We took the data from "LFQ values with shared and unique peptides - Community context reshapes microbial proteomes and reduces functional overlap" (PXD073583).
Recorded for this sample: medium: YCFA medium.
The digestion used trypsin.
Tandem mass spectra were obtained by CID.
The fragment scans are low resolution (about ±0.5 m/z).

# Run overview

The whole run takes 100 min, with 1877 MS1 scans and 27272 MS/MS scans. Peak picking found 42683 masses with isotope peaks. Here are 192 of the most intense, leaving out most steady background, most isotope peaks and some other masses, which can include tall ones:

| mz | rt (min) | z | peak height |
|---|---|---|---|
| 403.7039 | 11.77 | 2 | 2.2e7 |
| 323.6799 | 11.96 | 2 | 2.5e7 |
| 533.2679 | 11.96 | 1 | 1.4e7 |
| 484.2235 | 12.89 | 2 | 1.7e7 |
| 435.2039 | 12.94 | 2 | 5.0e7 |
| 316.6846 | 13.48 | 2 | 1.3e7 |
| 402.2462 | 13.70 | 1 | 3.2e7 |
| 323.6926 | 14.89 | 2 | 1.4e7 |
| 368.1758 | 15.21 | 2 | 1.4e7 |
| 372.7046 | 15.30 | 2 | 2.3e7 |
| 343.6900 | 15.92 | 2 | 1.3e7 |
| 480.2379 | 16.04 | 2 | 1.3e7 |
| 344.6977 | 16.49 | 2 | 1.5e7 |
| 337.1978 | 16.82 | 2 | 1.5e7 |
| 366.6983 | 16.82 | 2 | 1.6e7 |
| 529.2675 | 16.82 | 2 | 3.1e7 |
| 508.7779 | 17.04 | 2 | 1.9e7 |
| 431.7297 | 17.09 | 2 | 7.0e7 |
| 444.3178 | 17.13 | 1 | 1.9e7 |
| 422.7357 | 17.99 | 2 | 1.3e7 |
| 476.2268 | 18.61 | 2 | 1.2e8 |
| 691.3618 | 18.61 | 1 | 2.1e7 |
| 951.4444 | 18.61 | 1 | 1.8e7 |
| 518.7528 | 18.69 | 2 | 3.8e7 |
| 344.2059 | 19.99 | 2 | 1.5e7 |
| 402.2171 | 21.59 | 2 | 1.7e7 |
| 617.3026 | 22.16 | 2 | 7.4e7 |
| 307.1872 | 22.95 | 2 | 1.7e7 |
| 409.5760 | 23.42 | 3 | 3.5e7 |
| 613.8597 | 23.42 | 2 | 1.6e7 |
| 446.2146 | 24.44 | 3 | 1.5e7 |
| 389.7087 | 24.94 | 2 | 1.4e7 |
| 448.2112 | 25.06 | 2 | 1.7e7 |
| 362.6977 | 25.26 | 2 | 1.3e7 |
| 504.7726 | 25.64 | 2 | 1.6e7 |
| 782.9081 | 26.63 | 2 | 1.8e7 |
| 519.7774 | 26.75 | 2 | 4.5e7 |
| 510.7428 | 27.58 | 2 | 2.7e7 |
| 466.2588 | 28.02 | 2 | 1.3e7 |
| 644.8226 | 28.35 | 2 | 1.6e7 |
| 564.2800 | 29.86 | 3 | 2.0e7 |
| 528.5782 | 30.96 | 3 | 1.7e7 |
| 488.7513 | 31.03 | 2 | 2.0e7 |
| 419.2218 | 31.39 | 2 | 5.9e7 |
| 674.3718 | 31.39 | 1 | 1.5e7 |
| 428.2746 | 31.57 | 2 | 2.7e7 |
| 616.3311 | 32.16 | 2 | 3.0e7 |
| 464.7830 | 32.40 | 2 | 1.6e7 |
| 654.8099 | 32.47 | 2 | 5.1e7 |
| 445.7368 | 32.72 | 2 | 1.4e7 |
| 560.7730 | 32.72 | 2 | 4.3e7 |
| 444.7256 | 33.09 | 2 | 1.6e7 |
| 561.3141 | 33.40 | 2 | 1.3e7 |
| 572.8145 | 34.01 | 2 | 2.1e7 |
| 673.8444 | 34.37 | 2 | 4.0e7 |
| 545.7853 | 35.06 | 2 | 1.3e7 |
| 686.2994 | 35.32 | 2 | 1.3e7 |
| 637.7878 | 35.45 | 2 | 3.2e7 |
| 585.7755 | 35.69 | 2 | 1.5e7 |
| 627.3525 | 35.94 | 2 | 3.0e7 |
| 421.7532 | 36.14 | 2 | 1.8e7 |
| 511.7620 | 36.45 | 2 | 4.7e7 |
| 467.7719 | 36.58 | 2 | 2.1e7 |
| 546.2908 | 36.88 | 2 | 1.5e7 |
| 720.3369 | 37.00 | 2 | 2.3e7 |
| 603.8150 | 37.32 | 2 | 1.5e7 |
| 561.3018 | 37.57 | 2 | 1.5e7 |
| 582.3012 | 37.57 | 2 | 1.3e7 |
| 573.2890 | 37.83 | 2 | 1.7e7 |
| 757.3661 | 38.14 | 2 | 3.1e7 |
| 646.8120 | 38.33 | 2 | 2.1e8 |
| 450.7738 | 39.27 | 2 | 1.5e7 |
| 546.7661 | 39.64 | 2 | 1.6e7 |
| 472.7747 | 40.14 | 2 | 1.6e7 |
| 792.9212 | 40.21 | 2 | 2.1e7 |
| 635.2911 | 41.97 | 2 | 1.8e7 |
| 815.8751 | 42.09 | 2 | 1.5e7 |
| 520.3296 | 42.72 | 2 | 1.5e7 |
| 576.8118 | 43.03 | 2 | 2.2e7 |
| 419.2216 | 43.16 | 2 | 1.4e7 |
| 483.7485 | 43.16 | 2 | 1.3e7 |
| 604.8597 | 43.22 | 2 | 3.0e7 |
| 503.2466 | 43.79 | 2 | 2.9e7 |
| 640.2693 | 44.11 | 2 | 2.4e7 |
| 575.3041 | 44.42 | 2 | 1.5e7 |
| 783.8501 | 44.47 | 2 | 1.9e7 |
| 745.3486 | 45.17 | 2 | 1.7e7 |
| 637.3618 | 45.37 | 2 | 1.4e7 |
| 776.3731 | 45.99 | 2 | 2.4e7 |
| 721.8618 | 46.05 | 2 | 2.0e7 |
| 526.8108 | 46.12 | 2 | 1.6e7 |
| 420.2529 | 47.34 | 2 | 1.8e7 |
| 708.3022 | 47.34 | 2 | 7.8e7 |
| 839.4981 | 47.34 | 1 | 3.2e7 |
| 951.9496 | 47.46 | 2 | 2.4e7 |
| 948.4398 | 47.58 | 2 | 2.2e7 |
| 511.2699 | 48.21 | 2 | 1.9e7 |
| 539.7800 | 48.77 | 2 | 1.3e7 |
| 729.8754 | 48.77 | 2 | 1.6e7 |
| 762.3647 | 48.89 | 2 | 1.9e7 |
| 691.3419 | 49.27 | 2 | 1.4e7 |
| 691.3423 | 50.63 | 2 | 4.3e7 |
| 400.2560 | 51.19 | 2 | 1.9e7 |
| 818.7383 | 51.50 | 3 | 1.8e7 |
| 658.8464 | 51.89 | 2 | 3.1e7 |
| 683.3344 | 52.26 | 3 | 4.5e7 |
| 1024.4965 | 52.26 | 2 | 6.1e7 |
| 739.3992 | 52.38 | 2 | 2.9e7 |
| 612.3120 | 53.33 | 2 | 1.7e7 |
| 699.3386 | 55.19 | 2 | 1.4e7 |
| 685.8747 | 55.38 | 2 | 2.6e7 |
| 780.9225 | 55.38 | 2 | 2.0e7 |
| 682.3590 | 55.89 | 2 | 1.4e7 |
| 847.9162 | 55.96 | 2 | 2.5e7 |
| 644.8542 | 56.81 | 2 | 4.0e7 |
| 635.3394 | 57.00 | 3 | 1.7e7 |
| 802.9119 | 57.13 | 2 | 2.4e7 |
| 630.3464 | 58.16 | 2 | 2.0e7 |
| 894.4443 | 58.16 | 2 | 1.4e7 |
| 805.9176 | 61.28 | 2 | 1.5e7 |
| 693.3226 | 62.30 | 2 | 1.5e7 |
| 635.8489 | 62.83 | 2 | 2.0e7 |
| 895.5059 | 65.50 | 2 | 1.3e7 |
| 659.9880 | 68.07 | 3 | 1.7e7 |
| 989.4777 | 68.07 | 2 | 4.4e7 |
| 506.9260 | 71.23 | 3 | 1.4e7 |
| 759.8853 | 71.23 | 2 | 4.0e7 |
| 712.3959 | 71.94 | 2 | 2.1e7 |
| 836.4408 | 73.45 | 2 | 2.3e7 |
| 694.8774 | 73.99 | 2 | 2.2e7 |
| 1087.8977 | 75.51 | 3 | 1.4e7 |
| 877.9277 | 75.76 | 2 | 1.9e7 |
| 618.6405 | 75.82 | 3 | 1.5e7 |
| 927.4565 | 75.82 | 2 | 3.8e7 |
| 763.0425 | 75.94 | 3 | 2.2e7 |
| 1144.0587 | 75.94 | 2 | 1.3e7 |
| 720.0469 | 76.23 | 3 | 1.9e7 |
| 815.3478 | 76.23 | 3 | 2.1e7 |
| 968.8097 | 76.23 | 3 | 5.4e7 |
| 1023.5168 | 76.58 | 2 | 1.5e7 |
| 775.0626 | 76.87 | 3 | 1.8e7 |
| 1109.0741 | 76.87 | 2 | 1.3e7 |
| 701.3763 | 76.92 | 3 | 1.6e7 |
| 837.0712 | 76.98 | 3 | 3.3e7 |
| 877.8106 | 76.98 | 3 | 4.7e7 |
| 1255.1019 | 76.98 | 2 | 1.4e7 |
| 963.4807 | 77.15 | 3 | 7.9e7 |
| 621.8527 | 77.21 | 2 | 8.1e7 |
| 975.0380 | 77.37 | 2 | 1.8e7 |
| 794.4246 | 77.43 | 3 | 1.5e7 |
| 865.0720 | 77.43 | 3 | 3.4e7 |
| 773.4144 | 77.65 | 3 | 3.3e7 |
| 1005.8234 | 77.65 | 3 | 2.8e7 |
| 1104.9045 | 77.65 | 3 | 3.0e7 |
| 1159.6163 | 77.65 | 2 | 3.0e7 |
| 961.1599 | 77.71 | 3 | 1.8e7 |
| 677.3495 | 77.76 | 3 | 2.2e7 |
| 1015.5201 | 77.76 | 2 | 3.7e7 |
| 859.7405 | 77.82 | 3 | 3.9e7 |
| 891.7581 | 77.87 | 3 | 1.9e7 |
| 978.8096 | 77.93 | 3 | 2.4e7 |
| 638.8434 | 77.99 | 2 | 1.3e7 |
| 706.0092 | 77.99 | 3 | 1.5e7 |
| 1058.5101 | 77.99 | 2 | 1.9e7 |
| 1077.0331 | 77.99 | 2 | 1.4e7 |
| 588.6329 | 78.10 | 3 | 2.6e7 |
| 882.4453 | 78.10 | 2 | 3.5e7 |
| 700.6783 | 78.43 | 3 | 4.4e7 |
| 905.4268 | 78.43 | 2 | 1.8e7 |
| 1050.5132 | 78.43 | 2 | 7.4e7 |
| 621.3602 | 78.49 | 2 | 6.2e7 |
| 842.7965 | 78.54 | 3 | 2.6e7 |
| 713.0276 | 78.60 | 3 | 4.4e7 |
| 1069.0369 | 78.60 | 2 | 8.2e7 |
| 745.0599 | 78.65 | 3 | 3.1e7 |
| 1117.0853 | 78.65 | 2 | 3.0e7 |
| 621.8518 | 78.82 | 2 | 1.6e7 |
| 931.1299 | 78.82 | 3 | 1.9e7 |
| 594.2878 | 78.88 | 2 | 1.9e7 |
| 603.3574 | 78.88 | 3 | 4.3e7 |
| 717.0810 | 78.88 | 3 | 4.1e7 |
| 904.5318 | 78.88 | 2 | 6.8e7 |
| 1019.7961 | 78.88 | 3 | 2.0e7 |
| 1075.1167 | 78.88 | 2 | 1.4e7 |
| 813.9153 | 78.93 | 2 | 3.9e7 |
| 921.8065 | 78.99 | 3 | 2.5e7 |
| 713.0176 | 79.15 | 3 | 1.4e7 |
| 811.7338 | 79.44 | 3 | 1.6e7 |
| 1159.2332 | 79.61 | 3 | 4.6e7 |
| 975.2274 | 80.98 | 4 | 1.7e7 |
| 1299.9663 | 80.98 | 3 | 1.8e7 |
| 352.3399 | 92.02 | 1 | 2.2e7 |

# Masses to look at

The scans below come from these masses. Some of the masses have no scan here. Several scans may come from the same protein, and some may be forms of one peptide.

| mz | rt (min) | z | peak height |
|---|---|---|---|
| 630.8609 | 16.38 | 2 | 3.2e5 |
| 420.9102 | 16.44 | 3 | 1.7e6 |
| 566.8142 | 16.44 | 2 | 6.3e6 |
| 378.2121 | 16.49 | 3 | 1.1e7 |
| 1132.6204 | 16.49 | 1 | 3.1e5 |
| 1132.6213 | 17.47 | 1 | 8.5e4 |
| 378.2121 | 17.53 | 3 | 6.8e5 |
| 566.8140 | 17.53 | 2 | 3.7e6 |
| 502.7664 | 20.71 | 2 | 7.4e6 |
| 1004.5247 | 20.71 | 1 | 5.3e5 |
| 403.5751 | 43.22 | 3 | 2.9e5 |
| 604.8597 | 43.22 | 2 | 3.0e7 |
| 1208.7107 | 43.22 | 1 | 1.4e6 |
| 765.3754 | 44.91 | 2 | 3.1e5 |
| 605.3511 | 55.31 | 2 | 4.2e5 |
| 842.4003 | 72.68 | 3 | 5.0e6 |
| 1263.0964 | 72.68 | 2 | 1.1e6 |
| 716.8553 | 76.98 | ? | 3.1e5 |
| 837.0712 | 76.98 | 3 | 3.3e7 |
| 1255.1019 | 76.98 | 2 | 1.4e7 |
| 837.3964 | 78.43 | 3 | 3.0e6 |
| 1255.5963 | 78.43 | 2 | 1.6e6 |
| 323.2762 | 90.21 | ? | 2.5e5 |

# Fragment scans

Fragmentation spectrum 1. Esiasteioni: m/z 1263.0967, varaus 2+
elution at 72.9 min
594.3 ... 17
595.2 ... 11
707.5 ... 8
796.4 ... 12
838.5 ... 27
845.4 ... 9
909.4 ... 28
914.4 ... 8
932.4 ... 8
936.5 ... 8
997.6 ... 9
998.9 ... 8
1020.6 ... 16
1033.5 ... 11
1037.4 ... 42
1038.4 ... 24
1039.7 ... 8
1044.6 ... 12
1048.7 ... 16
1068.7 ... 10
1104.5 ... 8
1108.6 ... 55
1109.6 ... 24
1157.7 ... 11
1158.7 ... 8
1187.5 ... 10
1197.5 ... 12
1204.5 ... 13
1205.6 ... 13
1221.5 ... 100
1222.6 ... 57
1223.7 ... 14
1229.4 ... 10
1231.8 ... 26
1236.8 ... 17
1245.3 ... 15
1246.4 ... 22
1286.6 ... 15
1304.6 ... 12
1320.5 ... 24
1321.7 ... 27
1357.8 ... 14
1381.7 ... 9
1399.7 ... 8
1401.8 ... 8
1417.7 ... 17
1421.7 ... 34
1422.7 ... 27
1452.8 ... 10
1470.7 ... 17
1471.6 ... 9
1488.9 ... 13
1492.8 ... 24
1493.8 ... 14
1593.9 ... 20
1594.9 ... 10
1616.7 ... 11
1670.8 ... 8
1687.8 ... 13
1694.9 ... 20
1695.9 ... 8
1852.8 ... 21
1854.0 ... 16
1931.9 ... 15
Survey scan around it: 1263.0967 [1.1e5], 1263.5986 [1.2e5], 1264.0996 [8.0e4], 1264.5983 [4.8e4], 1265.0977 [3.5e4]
Candidate: TNDVAGDGTTTATVLAQAMINEGM(ox)K - 98%
Protein: Chaperonin GroEL (groEL, A0A1M5YVS5, Butyrivibrio fibrisolvens)
Assigned peaks: 594.3 is y5, 707.5 is y6, 838.5 is y7, 909.4 is y8, 914.4 is b10-H2O, 932.4 is b10, 1020.6 is y9-NH3, 1033.5 is b11, 1037.4 is y9, 1038.4 is y9 isotope, 1048.7 is y21 2+, 1104.5 is b12, 1108.6 is y10, 1109.6 is y10 isotope, 1187.5 is b13-H2O, 1205.6 is b13, 1221.5 is y11, 1222.6 is y11 isotope, 1286.6 is b14-H2O, 1304.6 is b14, 1320.5 is y12, 1399.7 is b15-H2O, 1417.7 is b15, 1421.7 is y13, 1422.7 is y13 isotope, 1470.7 is b16-H2O, 1471.6 is b16-H2O isotope, 1488.9 is b16, 1492.8 is y14, 1493.8 is y14 isotope, 1593.9 is y15, 1594.9 is y15 isotope, 1616.7 is b17, 1670.8 is b18-NH3, 1687.8 is b18, 1694.9 is y16, 1695.9 is y16 isotope, 1852.8 is y18, 1854.0 is y18 isotope, 1931.9 is b20

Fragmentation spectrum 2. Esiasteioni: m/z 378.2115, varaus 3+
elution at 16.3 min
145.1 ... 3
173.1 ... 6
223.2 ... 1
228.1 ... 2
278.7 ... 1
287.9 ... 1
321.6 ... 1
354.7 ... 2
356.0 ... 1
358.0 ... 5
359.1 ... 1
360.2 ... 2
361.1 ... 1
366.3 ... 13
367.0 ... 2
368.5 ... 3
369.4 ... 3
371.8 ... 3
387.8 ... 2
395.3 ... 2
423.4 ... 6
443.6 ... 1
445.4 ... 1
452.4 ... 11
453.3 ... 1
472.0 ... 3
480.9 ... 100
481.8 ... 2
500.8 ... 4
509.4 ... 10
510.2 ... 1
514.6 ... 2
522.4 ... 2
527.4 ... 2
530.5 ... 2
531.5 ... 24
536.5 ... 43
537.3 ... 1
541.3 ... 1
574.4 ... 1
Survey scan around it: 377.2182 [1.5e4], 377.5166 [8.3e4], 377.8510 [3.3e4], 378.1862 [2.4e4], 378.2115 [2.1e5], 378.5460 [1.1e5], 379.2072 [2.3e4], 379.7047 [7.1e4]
Candidate: ATDATVEAVKK - 99%
Protein: Chaperonin GroEL (groEL, A0A1M5YVS5, Butyrivibrio fibrisolvens)
Assigned peaks: 145.1 is a2, 173.1 is b2, 387.8 is y7 2+, 423.4 is y8 2+, 480.9 is y9 2+, 522.4 is y10-H2O 2+, 531.5 is y10 2+

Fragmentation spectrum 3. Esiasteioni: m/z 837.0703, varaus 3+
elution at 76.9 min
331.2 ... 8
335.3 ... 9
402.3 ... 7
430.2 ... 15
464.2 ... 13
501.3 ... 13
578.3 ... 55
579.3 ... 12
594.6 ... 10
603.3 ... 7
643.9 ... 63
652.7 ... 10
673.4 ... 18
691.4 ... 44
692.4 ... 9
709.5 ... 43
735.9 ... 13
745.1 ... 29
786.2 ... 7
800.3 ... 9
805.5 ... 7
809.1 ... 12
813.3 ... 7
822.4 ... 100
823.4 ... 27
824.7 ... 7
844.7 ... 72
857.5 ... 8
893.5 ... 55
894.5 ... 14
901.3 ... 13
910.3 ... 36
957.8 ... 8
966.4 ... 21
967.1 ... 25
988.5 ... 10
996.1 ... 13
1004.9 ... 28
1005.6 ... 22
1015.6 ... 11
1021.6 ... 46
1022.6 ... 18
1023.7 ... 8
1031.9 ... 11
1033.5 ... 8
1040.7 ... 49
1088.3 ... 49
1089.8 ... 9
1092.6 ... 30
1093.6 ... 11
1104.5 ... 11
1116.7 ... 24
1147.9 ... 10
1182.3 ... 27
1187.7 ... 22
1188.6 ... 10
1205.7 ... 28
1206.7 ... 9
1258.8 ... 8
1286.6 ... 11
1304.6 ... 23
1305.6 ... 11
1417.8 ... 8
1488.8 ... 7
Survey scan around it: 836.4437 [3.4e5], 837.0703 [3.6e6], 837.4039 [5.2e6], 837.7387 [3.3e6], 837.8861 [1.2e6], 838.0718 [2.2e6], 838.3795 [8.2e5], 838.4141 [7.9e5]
Relative to scan 1, the neutral mass is about 15.99 Da lighter. Shared peaks include scan 1's b11, b12, b14, b15 and b16. Moved by the same mass: that scan's y5 to 578.3, y6 to 691.4, y7 to 822.4, y8 to 893.5, y9 to 1021.6.
Candidate: TNDVAGDGTTTATVLAQAMINEGMK - 99%
Protein: Chaperonin GroEL (groEL, A0A1M5YVS5, Butyrivibrio fibrisolvens)
Assigned peaks: 331.2 is b3, 335.3 is y3, 402.3 is a4, 430.2 is b4, 464.2 is y4, 501.3 is b5, 578.3 is y5, 579.3 is y5 isotope, 643.9 is b14-H2O 2+ or y12-H2O 2+, 652.7 is b14 2+ or y12 2+, 673.4 is b7, 691.4 is y6, 692.4 is y6 isotope, 709.5 is b15 2+, 735.9 is b16-H2O 2+, 745.1 is b16 2+, 805.5 is y7-NH3, 809.1 is b17 2+, 813.3 is b9-H2O, 822.4 is y7, 823.4 is y7 isotope, 844.7 is b18 2+, 893.5 is y8, 894.5 is y8 isotope, 910.3 is b19 2+, 966.4 is b20 2+, 996.1 is y20-H2O 2+, 1004.9 is y20 2+, 1021.6 is y9, 1022.6 is y9 isotope, 1033.5 is b11, 1040.7 is y21 2+, 1088.3 is b22 2+, 1092.6 is y10, 1093.6 is y10 isotope, 1104.5 is b12, 1116.7 is b23 2+, 1147.9 is y23 2+, 1182.3 is b24 2+, 1187.7 is y11-H2O, 1205.7 is y11, 1206.7 is y11 isotope, 1286.6 is b14-H2O, 1304.6 is b14, 1305.6 is b14 isotope, 1417.8 is b15, 1488.8 is b16

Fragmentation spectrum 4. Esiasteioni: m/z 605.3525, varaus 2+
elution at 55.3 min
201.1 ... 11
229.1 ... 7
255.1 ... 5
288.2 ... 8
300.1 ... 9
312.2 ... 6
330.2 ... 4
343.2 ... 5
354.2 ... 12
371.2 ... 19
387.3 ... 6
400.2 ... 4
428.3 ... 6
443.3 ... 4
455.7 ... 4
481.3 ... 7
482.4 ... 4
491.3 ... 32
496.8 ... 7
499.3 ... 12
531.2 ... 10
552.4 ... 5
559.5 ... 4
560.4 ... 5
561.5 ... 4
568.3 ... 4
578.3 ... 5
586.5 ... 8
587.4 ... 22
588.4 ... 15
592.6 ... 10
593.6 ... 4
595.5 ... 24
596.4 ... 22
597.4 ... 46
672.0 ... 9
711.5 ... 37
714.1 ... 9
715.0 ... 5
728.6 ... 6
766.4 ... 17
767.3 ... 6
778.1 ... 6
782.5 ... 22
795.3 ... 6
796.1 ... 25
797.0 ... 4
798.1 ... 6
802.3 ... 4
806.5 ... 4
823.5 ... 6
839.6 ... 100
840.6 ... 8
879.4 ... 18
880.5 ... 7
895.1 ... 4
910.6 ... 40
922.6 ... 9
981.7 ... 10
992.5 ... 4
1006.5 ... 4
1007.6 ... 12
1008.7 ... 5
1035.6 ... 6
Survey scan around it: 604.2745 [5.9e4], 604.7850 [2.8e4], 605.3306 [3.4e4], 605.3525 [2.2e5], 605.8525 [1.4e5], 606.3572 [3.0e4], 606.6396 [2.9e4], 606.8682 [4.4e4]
Candidate: N(deam)LAAGANPIVLR - 98%
Protein: Chaperonin GroEL (groEL, A0A1M5YVS5, Butyrivibrio fibrisolvens)
Assigned peaks: 201.1 is a2, 229.1 is b2, 288.2 is y2, 300.1 is b3, 343.2 is a4, 354.2 is b4-NH3, 371.2 is b4, 387.3 is y3, 400.2 is a5, 428.3 is b5, 481.3 is b6-H2O, 491.3 is y10 2+, 499.3 is b6, 597.4 is y5, 711.5 is y6, 782.5 is y7, 806.5 is b9-NH3, 823.5 is b9, 839.6 is y8, 840.6 is y8 isotope, 910.6 is y9, 922.6 is b10, 981.7 is y10, 1035.6 is b11

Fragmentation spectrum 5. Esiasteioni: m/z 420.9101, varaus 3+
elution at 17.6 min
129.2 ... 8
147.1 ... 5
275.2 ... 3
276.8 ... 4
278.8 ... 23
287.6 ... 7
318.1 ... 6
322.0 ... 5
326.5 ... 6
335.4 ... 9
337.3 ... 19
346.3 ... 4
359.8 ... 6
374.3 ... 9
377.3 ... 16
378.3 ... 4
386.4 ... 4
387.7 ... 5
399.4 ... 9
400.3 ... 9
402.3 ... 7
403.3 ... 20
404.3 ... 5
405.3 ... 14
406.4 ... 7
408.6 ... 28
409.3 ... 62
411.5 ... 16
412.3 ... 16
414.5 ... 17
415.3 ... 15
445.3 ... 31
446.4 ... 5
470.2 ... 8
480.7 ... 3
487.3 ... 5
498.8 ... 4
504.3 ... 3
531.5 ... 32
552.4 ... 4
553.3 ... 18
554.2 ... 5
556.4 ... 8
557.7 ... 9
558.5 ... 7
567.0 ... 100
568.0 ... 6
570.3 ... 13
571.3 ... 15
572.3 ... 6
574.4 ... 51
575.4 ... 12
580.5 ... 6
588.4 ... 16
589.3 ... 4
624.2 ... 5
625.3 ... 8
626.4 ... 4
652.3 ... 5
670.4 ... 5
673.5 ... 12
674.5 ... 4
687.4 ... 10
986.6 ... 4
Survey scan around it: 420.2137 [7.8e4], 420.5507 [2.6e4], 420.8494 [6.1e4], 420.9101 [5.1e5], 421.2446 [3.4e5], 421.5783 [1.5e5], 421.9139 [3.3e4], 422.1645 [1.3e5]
Candidate: KATDATVEAVKK - 99%
Protein: Chaperonin GroEL (groEL, A0A1M5YVS5, Butyrivibrio fibrisolvens)
Assigned peaks: 129.2 is y1-H2O, 147.1 is y1, 275.2 is y2, 335.4 is b7-H2O 2+, 337.3 is y6 2+, 374.3 is y3, 408.6 is b8 2+, 414.5 is y8-H2O 2+, 445.3 is y4, 446.4 is y4 isotope, 487.3 is b5, 531.5 is y10 2+, 556.4 is y5-H2O, 567.0 is y11 2+, 570.3 is b6-H2O, 571.3 is b6-NH3, 572.3 is b6-NH3 isotope, 574.4 is y5, 575.4 is y5 isotope, 588.4 is b6, 589.3 is b6 isotope, 670.4 is b7-NH3, 673.5 is y6, 674.5 is y6 isotope, 687.4 is b7, 986.6 is b10

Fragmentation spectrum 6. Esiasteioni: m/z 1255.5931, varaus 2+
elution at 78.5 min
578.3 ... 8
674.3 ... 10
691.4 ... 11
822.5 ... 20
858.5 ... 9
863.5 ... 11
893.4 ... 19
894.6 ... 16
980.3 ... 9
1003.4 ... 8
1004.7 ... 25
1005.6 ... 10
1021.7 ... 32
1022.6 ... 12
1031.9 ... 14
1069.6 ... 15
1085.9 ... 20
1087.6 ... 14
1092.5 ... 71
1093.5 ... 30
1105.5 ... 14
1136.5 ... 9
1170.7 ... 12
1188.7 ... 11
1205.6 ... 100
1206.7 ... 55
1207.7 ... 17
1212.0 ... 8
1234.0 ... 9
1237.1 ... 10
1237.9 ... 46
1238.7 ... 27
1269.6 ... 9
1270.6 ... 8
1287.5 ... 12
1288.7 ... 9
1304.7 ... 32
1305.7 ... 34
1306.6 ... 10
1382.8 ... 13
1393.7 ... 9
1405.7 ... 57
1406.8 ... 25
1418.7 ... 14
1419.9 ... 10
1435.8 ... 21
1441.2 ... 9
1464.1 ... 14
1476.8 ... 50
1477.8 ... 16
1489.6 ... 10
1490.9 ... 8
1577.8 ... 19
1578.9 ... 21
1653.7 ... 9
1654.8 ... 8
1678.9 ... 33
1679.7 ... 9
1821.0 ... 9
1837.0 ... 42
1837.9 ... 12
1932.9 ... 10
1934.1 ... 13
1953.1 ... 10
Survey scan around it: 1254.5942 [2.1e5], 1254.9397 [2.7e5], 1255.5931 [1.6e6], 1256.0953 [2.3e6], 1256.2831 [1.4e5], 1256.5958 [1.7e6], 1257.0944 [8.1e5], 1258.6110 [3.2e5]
Relative to scan 3, this peptide measures about 0.98 Da heavier. The peaks in common include that scan's y5, y6, y7, y8, y9, y10 and y11.
Candidate: TN(deam)DVAGDGTTTATVLAQAMINEGMK - 75%
Protein: Chaperonin GroEL (groEL, A0A1M5YVS5, Butyrivibrio fibrisolvens), if the peptide is right
Assigned peaks: 578.3 is y5, 674.3 is b7, 691.4 is y6, 822.5 is y7, 893.4 is y8, 1021.7 is y9, 1022.6 is y9 isotope, 1087.6 is b12-H2O, 1092.5 is y10, 1093.5 is y10 isotope, 1105.5 is b12, 1205.6 is y11, 1206.7 is y11 isotope, 1304.7 is y12, 1305.7 is b14, 1306.6 is b14 isotope, 1405.7 is y13, 1406.8 is y13 isotope, 1418.7 is b15, 1476.8 is y14, 1477.8 is y14 isotope, 1489.6 is b16, 1577.8 is y15, 1578.9 is y15 isotope, 1678.9 is y16, 1679.7 is y16 isotope, 1837.0 is y18, 1837.9 is y18 isotope, 1932.9 is b20

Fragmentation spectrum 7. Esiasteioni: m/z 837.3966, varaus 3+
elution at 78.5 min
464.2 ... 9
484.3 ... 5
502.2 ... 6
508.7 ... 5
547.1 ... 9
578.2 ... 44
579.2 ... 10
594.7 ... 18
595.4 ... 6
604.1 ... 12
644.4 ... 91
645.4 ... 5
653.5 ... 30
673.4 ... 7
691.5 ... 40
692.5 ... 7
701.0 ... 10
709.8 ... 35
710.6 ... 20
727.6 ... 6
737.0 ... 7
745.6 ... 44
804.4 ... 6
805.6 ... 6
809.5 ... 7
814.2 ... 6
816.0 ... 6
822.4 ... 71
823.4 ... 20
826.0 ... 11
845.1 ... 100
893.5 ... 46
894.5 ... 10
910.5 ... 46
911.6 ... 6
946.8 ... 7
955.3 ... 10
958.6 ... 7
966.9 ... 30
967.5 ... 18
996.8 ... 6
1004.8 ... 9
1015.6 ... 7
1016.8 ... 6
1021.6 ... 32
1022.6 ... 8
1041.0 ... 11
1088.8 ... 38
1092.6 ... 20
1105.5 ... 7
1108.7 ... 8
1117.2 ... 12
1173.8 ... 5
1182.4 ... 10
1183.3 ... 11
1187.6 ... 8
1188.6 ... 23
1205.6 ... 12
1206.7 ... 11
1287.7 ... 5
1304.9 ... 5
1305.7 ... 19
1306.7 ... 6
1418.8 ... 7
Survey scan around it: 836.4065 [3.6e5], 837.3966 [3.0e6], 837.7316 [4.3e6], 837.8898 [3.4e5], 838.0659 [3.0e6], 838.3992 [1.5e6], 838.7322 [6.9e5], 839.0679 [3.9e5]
Against scan 3, this peptide measures about 0.98 Da heavier. The peaks in common include scan 3's y5, y6, y7, y8, y9, y10, y11 and y21 2+.
Candidate: TN(deam)DVAGDGTTTATVLAQAMINEGMK - 85%
Protein: Chaperonin GroEL (groEL, A0A1M5YVS5, Butyrivibrio fibrisolvens)
Assigned peaks: 464.2 is y4, 484.3 is b5-H2O, 502.2 is b5, 547.1 is y10 2+, 578.2 is y5, 579.2 is y5 isotope, 604.1 is b13 2+, 673.4 is y6-H2O, 691.5 is y6, 692.5 is y6 isotope, 701.0 is b15-H2O 2+, 709.8 is b15 2+, 745.6 is b16 2+, 809.5 is b17 2+, 822.4 is y7, 823.4 is y7 isotope, 845.1 is b18 2+, 893.5 is y8, 894.5 is y8 isotope, 910.5 is b19 2+, 966.9 is b20 2+, 1021.6 is y9, 1022.6 is y9 isotope, 1041.0 is y21 2+, 1088.8 is b22 2+, 1092.6 is y10, 1105.5 is b12, 1117.2 is b23 2+, 1173.8 is b24-H2O 2+, 1182.4 is b24 2+, 1187.6 is y11-H2O, 1188.6 is y11-NH3 or b13-H2O, 1205.6 is y11, 1305.7 is b14, 1306.7 is b14 isotope, 1418.8 is b15

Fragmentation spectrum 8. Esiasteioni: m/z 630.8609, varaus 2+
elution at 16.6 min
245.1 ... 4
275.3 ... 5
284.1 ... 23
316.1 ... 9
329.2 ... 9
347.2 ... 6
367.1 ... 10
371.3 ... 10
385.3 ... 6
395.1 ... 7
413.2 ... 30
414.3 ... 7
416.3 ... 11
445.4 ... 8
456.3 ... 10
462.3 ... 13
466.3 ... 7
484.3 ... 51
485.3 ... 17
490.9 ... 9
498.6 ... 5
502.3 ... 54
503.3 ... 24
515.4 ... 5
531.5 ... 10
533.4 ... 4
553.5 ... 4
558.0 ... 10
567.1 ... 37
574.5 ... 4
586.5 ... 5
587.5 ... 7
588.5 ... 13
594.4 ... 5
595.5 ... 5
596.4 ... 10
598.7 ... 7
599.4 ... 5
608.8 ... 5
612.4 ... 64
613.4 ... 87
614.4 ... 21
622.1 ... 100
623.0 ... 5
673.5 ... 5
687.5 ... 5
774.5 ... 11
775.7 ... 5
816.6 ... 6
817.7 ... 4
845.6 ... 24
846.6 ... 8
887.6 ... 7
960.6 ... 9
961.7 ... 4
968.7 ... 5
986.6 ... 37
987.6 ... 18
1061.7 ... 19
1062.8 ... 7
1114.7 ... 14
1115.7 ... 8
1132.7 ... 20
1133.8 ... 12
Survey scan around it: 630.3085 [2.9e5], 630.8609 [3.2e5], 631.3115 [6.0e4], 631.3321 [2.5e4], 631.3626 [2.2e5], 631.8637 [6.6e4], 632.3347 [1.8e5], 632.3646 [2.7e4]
Same neutral mass as scan 5, in a different charge state. Recurring here: that scan's b7, b10, y2, y4, y5, y6, y10 2+ and y11 2+.
Candidate: KATDATVEAVKK - 99%
Protein: Chaperonin GroEL (groEL, A0A1M5YVS5, Butyrivibrio fibrisolvens)
Assigned peaks: 275.3 is y2, 284.1 is b3-NH3, 416.3 is b4, 445.4 is y4, 531.5 is y10 2+, 558.0 is b11 2+ or y11-H2O 2+, 567.1 is y11 2+, 574.5 is y5, 622.1 is precursor-H2O 2+, 673.5 is y6, 687.5 is b7, 774.5 is y7, 775.7 is y7 isotope, 816.6 is b8, 845.6 is y8, 846.6 is y8 isotope, 887.6 is b9, 960.6 is y9, 961.7 is y9 isotope, 968.7 is b10-H2O, 986.6 is b10, 987.6 is b10 isotope, 1061.7 is y10, 1062.8 is y10 isotope, 1114.7 is b11, 1132.7 is y11, 1133.8 is y11 isotope

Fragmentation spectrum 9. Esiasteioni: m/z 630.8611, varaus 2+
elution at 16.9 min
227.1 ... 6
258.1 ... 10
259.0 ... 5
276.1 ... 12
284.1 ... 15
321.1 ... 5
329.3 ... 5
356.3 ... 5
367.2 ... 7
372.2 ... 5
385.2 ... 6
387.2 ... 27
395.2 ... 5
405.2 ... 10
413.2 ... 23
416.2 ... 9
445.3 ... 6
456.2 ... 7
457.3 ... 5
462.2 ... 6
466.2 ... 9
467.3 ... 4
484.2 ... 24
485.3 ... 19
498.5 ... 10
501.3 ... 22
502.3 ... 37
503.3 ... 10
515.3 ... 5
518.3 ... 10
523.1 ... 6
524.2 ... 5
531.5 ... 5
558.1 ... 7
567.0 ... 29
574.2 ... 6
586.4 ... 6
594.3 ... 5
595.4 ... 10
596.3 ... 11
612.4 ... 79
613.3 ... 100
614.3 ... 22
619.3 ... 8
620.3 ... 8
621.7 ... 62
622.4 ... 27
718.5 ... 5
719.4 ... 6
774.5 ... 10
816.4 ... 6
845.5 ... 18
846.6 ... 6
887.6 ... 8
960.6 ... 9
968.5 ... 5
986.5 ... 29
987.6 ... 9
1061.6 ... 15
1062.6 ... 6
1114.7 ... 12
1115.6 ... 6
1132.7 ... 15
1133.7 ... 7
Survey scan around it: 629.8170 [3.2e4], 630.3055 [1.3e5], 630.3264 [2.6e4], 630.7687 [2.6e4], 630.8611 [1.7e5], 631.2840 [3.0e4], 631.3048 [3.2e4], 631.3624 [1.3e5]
Same precursor as scan 8 and at about the same time. The peaks in common include scan 8's y5, y7, y8, y9, y10, y10 2+, y11 and y11 2+.
Candidate: KATDATVEAVKK - 99%
Protein: Chaperonin GroEL (groEL, A0A1M5YVS5, Butyrivibrio fibrisolvens)
Assigned peaks: 258.1 is y2-NH3, 284.1 is b3-NH3, 356.3 is y3-H2O, 416.2 is b4, 445.3 is y4, 531.5 is y10 2+, 567.0 is y11 2+, 574.2 is y5, 621.7 is precursor-H2O 2+, 774.5 is y7, 816.4 is b8, 845.5 is y8, 846.6 is y8 isotope, 887.6 is b9, 960.6 is y9, 968.5 is b10-H2O, 986.5 is b10, 987.6 is b10 isotope, 1061.6 is y10, 1062.6 is y10 isotope, 1114.7 is b11, 1132.7 is y11, 1133.7 is y11 isotope

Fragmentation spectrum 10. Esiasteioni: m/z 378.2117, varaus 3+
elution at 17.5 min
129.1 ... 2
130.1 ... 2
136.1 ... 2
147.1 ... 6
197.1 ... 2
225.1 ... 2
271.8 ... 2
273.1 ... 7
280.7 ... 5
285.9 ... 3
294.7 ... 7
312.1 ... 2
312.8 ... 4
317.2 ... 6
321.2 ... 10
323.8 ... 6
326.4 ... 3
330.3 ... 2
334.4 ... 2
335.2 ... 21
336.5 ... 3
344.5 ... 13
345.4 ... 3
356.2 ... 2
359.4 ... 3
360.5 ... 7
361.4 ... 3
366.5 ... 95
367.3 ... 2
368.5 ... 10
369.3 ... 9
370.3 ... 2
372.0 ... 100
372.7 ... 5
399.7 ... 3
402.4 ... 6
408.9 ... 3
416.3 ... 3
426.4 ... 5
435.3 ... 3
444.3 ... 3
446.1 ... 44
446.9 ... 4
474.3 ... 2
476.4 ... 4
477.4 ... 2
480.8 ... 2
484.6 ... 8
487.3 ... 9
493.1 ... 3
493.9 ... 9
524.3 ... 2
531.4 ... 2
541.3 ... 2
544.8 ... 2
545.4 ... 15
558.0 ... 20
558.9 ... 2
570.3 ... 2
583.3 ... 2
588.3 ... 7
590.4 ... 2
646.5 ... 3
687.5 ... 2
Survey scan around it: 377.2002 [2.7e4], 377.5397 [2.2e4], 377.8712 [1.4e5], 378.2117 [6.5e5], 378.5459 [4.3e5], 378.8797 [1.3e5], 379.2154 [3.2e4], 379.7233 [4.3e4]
Against scan 8, the neutral mass is about 128.09 Da lighter. Recurring here: scan 8's b4. Shifted by that mass: scan 8's y2 to 147.1 (y1 here), y4 to 317.2 (y3 here), y5 to 446.1 (y4 here), y6 to 545.4 (y5 here), y7 to 646.5 (y6 here).
Candidate: KATDATVEAVK - 99%
Protein: Chaperonin GroEL (groEL, A0A1M5YVS5, Butyrivibrio fibrisolvens)
Assigned peaks: 147.1 is y1, 294.7 is b6 2+, 317.2 is y3, 323.8 is y6 2+, 335.2 is b7-H2O 2+, 344.5 is b7 2+, 359.4 is y7 2+, 416.3 is b4, 444.3 is b9 2+, 446.1 is y4, 446.9 is y4 isotope, 487.3 is b5, 493.9 is b10 2+ or y10-H2O 2+, 545.4 is y5, 588.3 is b6, 646.5 is y6

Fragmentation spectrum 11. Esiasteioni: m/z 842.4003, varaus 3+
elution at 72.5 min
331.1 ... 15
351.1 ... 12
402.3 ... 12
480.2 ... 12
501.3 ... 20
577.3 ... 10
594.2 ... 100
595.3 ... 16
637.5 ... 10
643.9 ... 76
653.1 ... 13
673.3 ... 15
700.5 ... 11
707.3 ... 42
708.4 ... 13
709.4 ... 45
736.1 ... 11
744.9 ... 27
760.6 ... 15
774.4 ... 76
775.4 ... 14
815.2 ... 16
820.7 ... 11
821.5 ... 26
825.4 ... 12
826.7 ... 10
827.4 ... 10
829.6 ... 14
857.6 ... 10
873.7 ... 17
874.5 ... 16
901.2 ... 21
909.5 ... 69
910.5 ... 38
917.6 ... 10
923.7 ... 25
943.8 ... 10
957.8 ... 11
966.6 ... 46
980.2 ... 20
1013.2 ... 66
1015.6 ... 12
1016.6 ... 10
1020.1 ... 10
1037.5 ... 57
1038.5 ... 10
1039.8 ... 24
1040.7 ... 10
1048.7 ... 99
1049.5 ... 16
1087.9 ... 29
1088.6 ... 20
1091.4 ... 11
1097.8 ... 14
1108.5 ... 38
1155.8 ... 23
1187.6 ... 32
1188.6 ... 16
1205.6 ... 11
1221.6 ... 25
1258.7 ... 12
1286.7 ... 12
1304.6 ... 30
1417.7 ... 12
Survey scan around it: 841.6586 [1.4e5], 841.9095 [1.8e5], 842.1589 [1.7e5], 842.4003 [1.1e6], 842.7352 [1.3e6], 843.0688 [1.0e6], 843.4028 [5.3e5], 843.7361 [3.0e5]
The same neutral mass as scan 1, at another charge and at about the same time. Recurring here: that scan's b15, y5, y6, y8, y9, y10, y11 and y21 2+.
Candidate: TNDVAGDGTTTATVLAQAMINEGM(ox)K - 99%
Protein: Chaperonin GroEL (groEL, A0A1M5YVS5, Butyrivibrio fibrisolvens)
Assigned peaks: 331.1 is b3, 351.1 is y3, 480.2 is y4, 501.3 is b5, 594.2 is y5, 595.3 is y5 isotope, 643.9 is b14-H2O 2+, 653.1 is b14 2+, 673.3 is b7, 700.5 is b15-H2O 2+, 707.3 is y6, 708.4 is y6 isotope, 709.4 is b15 2+, 736.1 is b16-H2O 2+, 744.9 is b16 2+, 909.5 is y8, 910.5 is y8 isotope, 966.6 is b20 2+, 1013.2 is y20 2+, 1037.5 is y9, 1038.5 is y9 isotope, 1048.7 is y21 2+, 1087.9 is b22 2+, 1108.5 is y10, 1155.8 is y23 2+, 1205.6 is b13, 1221.6 is y11, 1304.6 is b14, 1417.7 is b15

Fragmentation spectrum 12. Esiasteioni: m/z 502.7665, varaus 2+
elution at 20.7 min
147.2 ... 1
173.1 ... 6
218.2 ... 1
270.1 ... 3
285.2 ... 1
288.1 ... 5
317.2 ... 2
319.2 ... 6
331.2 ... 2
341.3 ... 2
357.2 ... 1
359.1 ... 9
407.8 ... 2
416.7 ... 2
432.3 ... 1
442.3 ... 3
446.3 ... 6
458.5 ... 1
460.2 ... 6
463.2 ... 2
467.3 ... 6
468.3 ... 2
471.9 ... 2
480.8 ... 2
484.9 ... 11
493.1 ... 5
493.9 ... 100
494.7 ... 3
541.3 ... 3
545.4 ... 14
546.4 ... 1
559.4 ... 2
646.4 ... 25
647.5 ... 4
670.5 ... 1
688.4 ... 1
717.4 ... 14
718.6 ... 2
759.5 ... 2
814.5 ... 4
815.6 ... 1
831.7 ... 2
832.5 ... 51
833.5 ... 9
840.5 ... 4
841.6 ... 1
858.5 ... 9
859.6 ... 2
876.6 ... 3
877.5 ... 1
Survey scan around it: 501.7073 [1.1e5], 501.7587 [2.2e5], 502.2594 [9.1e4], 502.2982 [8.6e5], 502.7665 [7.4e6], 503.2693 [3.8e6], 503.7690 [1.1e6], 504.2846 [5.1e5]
Against scan 2, the neutral mass is about 128.09 Da lighter. Recurring here: scan 2's b2. Moved by the same mass, divided by the ion's charge: that scan's y9 2+ to 416.7 (y8 2+ here), y10 2+ to 467.3 (y9 2+ here).
Candidate: ATDATVEAVK - 99%
Protein: Chaperonin GroEL (groEL, A0A1M5YVS5, Butyrivibrio fibrisolvens)
Assigned peaks: 147.2 is y1, 173.1 is b2, 270.1 is b3-H2O, 288.1 is b3, 317.2 is y3, 359.1 is b4, 407.8 is y8-H2O 2+, 416.7 is y8 2+, 442.3 is b5-H2O, 446.3 is y4, 460.2 is b5, 467.3 is y9 2+, 493.9 is precursor-H2O 2+, 541.3 is b6-H2O, 545.4 is y5, 546.4 is y5 isotope, 559.4 is b6, 646.4 is y6, 647.5 is y6 isotope, 688.4 is b7, 717.4 is y7, 718.6 is y7 isotope, 759.5 is b8, 814.5 is y8-H2O, 815.6 is y8-H2O isotope, 832.5 is y8, 833.5 is y8 isotope, 840.5 is b9-H2O, 841.6 is b9-H2O isotope, 858.5 is b9, 859.6 is b9 isotope

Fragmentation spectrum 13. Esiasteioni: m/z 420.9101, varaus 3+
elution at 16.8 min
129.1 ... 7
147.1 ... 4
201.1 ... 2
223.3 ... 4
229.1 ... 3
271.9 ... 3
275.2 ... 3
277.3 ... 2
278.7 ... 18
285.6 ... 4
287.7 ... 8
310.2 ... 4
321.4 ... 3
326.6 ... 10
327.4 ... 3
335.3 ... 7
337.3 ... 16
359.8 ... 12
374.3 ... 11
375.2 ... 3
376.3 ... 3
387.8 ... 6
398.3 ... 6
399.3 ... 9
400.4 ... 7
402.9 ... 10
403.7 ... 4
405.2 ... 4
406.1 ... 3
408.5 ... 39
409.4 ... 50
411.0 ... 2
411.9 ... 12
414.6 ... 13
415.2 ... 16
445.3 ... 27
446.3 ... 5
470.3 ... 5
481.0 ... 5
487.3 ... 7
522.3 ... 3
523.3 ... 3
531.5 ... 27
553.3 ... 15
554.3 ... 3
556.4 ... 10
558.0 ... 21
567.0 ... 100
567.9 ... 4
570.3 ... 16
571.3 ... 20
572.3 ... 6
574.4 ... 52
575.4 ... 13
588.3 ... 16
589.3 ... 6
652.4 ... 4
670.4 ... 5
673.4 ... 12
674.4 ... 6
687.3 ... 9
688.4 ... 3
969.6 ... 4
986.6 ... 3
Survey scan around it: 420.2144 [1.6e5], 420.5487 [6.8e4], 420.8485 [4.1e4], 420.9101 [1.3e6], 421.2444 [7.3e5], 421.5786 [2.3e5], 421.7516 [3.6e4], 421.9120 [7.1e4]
Same precursor as scan 5. The peaks in common include scan 5's y2, y3, y4, y5, y6, y6 2+, y10 2+ and y11 2+.
Candidate: KATDATVEAVKK - 99%
Protein: Chaperonin GroEL (groEL, A0A1M5YVS5, Butyrivibrio fibrisolvens)
Assigned peaks: 129.1 is y1-H2O, 147.1 is y1, 223.3 is y4 2+, 275.2 is y2, 287.7 is y5 2+, 337.3 is y6 2+, 374.3 is y3, 375.2 is y3 isotope, 387.8 is y7 2+, 408.5 is b8 2+, 415.2 is precursor-H2O 3+, 445.3 is y4, 446.3 is y4 isotope, 470.3 is b5-NH3, 481.0 is y9 2+, 487.3 is b5, 531.5 is y10 2+, 558.0 is b11 2+ or y11-H2O 2+, 567.0 is y11 2+, 570.3 is b6-H2O, 574.4 is y5, 575.4 is y5 isotope, 588.3 is b6, 589.3 is b6 isotope, 673.4 is y6, 674.4 is y6 isotope, 687.3 is b7, 688.4 is b7 isotope, 986.6 is b10

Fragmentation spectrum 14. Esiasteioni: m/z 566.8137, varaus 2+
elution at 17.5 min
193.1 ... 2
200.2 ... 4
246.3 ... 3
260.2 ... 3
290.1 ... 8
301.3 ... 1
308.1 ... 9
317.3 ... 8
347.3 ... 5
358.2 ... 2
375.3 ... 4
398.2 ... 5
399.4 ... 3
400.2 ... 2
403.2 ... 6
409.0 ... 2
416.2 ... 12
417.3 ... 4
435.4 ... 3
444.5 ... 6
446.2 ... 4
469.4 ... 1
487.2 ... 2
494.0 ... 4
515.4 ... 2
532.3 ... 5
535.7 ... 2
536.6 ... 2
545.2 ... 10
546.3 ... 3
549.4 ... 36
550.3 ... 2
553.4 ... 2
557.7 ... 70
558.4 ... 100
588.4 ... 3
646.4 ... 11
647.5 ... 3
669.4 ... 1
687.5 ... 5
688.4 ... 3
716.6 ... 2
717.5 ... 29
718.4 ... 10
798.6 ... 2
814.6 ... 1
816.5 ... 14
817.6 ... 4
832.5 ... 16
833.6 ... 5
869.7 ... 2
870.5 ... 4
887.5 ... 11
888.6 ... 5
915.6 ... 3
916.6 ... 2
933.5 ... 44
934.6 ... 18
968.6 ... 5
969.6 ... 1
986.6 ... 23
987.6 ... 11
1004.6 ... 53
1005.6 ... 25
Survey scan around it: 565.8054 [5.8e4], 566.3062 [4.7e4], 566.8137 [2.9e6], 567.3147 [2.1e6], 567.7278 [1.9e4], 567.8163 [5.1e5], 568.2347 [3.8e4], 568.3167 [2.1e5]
Same neutral mass as scan 10, at another charge and at about the same time. Shared peaks include scan 10's b4, b6, y3, y4 and y6.
Candidate: KATDATVEAVK - 99%
Protein: Chaperonin GroEL (groEL, A0A1M5YVS5, Butyrivibrio fibrisolvens)
Assigned peaks: 200.2 is b2, 246.3 is y2, 301.3 is b3, 317.3 is y3, 398.2 is b4-H2O, 416.2 is b4, 417.3 is b4 isotope, 446.2 is y4, 557.7 is precursor-H2O 2+, 588.4 is b6, 646.4 is y6, 647.5 is y6 isotope, 669.4 is b7-H2O, 687.5 is b7, 717.5 is y7, 718.4 is y7 isotope, 816.5 is b8, 817.6 is b8 isotope, 832.5 is y8, 833.6 is y8 isotope, 870.5 is b9-NH3, 887.5 is b9, 888.6 is b9 isotope, 915.6 is y9-H2O, 933.5 is y9, 934.6 is y9 isotope, 968.6 is b10-H2O, 986.6 is b10, 987.6 is b10 isotope, 1004.6 is y10, 1005.6 is y10 isotope

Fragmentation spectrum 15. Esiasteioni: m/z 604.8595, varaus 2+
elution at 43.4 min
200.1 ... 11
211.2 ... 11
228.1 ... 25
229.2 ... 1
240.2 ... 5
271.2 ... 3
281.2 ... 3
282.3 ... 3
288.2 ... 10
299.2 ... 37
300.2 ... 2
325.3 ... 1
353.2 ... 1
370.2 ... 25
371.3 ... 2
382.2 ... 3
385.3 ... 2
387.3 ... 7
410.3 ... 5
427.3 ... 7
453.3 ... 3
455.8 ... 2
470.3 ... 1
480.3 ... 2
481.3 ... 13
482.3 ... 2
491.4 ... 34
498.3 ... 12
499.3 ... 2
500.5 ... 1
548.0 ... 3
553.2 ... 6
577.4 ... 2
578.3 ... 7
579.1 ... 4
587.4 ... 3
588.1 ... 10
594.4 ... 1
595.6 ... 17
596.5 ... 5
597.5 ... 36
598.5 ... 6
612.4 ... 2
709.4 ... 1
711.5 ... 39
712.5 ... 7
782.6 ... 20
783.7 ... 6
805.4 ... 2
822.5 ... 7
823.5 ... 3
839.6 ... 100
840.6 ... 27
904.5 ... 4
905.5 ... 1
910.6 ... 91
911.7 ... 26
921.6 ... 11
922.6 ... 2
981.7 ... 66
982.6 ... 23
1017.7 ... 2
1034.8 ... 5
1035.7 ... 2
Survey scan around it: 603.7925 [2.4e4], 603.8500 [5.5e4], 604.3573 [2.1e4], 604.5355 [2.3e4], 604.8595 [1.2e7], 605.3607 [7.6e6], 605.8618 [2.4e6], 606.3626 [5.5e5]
Relative to scan 4, this peptide measures about 0.99 Da lighter. Recurring here: that scan's y3, y5, y6, y7, y8, y9, y10 and y10 2+.
Candidate: NLAAGANPIVLR - 99%
Protein: Chaperonin GroEL (groEL, A0A1M5YVS5, Butyrivibrio fibrisolvens)
Assigned peaks: 200.1 is a2, 211.2 is b2-NH3, 228.1 is b2, 281.2 is b3-H2O, 282.3 is b3-NH3, 288.2 is y2, 299.2 is b3, 353.2 is b4-NH3, 370.2 is b4, 371.3 is b4 isotope, 387.3 is y3, 410.3 is b5-NH3, 427.3 is b5, 455.8 is y9 2+, 480.3 is b6-H2O, 481.3 is b6-NH3, 482.3 is b6-NH3 isotope, 491.4 is y10 2+, 498.3 is b6, 499.3 is b6 isotope, 548.0 is y11 2+, 597.5 is y5, 598.5 is y5 isotope, 612.4 is b7, 709.4 is b8, 711.5 is y6, 712.5 is y6 isotope, 782.6 is y7, 783.7 is y7 isotope, 839.6 is y8, 840.6 is y8 isotope, 904.5 is b10-NH3, 905.5 is b10-NH3 isotope, 910.6 is y9, 911.7 is y9 isotope, 921.6 is b10, 922.6 is b10 isotope, 981.7 is y10, 982.6 is y10 isotope, 1017.7 is b11-NH3

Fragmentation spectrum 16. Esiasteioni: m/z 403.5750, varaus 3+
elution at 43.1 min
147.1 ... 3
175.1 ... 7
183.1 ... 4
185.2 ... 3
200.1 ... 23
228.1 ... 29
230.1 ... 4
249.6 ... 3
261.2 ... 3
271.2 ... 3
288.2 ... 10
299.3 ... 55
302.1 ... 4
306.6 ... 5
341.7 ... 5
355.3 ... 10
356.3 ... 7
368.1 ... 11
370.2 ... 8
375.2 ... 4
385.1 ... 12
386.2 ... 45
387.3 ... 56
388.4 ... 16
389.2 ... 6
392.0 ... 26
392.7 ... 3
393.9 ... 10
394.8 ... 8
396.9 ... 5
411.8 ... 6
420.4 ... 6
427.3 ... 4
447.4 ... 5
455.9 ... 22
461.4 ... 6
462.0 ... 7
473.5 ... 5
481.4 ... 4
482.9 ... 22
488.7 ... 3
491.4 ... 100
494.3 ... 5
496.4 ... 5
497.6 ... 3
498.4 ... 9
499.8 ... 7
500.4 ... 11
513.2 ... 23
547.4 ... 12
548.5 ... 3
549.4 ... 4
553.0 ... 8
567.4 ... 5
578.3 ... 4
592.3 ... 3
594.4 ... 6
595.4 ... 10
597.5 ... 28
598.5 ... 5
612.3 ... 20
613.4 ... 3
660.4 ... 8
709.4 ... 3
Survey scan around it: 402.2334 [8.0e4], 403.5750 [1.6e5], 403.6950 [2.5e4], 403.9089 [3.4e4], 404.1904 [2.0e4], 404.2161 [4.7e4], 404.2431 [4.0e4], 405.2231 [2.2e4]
Same neutral mass as scan 15, in a different charge state and at about the same time. Shared peaks include that scan's b6, b7, b8, y2, y3, y5, y9 2+ and y10 2+.
Candidate: NLAAGANPIVLR - 99%
Protein: Chaperonin GroEL (groEL, A0A1M5YVS5, Butyrivibrio fibrisolvens)
Assigned peaks: 175.1 is y1, 200.1 is a2, 228.1 is b2, 288.2 is y2, 299.3 is b3 or y5 2+, 355.3 is b8 2+, 370.2 is b4, 387.3 is y3, 388.4 is y3 isotope, 392.0 is y7 2+, 420.4 is y8 2+, 427.3 is b5, 455.9 is y9 2+, 491.4 is y10 2+, 498.4 is b6, 500.4 is y4, 597.5 is y5, 598.5 is y5 isotope, 612.3 is b7, 613.4 is b7 isotope, 709.4 is b8

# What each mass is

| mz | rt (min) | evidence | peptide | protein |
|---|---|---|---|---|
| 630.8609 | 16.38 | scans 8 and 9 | KATDATVEAVKK | groEL |
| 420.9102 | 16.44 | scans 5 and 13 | KATDATVEAVKK | groEL |
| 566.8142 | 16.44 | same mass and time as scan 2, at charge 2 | ATDATVEAVKK | groEL |
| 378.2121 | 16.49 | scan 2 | ATDATVEAVKK | groEL |
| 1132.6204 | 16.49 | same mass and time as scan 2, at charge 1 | ATDATVEAVKK | groEL |
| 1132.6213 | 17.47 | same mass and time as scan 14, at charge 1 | KATDATVEAVK | groEL |
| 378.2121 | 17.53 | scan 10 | KATDATVEAVK | groEL |
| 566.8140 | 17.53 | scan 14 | KATDATVEAVK | groEL |
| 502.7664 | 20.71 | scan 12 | ATDATVEAVK | groEL |
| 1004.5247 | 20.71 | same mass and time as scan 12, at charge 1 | ATDATVEAVK | groEL |
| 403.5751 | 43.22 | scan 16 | NLAAGANPIVLR | groEL |
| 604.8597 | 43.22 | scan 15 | NLAAGANPIVLR | groEL |
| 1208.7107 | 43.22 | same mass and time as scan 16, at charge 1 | NLAAGANPIVLR | groEL |
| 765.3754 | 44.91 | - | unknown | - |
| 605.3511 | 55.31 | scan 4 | N(deam)LAAGANPIVLR | groEL |
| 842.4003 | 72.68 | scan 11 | TNDVAGDGTTTATVLAQAMINEGM(ox)K | groEL |
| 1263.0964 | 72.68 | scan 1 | TNDVAGDGTTTATVLAQAMINEGM(ox)K | groEL |
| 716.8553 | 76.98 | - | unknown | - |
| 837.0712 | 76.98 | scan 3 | TNDVAGDGTTTATVLAQAMINEGMK | groEL |
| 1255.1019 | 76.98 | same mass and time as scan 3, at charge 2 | TNDVAGDGTTTATVLAQAMINEGMK | groEL |
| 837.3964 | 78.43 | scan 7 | TN(deam)DVAGDGTTTATVLAQAMINEGMK | groEL |
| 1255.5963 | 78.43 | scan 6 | TN(deam)DVAGDGTTTATVLAQAMINEGMK (uncertain) | groEL, if the peptide is right |
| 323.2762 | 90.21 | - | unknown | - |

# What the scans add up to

- Scans 1, 2, 3, 4, 5, 7, 8, 9, 10, 11, 12, 13, 14, 15 and 16: 6 peptides of Chaperonin GroEL (groEL, A0A1M5YVS5, Butyrivibrio fibrisolvens). These scans cover residues 80-116 and 121-132 of its 538 residues. Scan 6 may belong here too.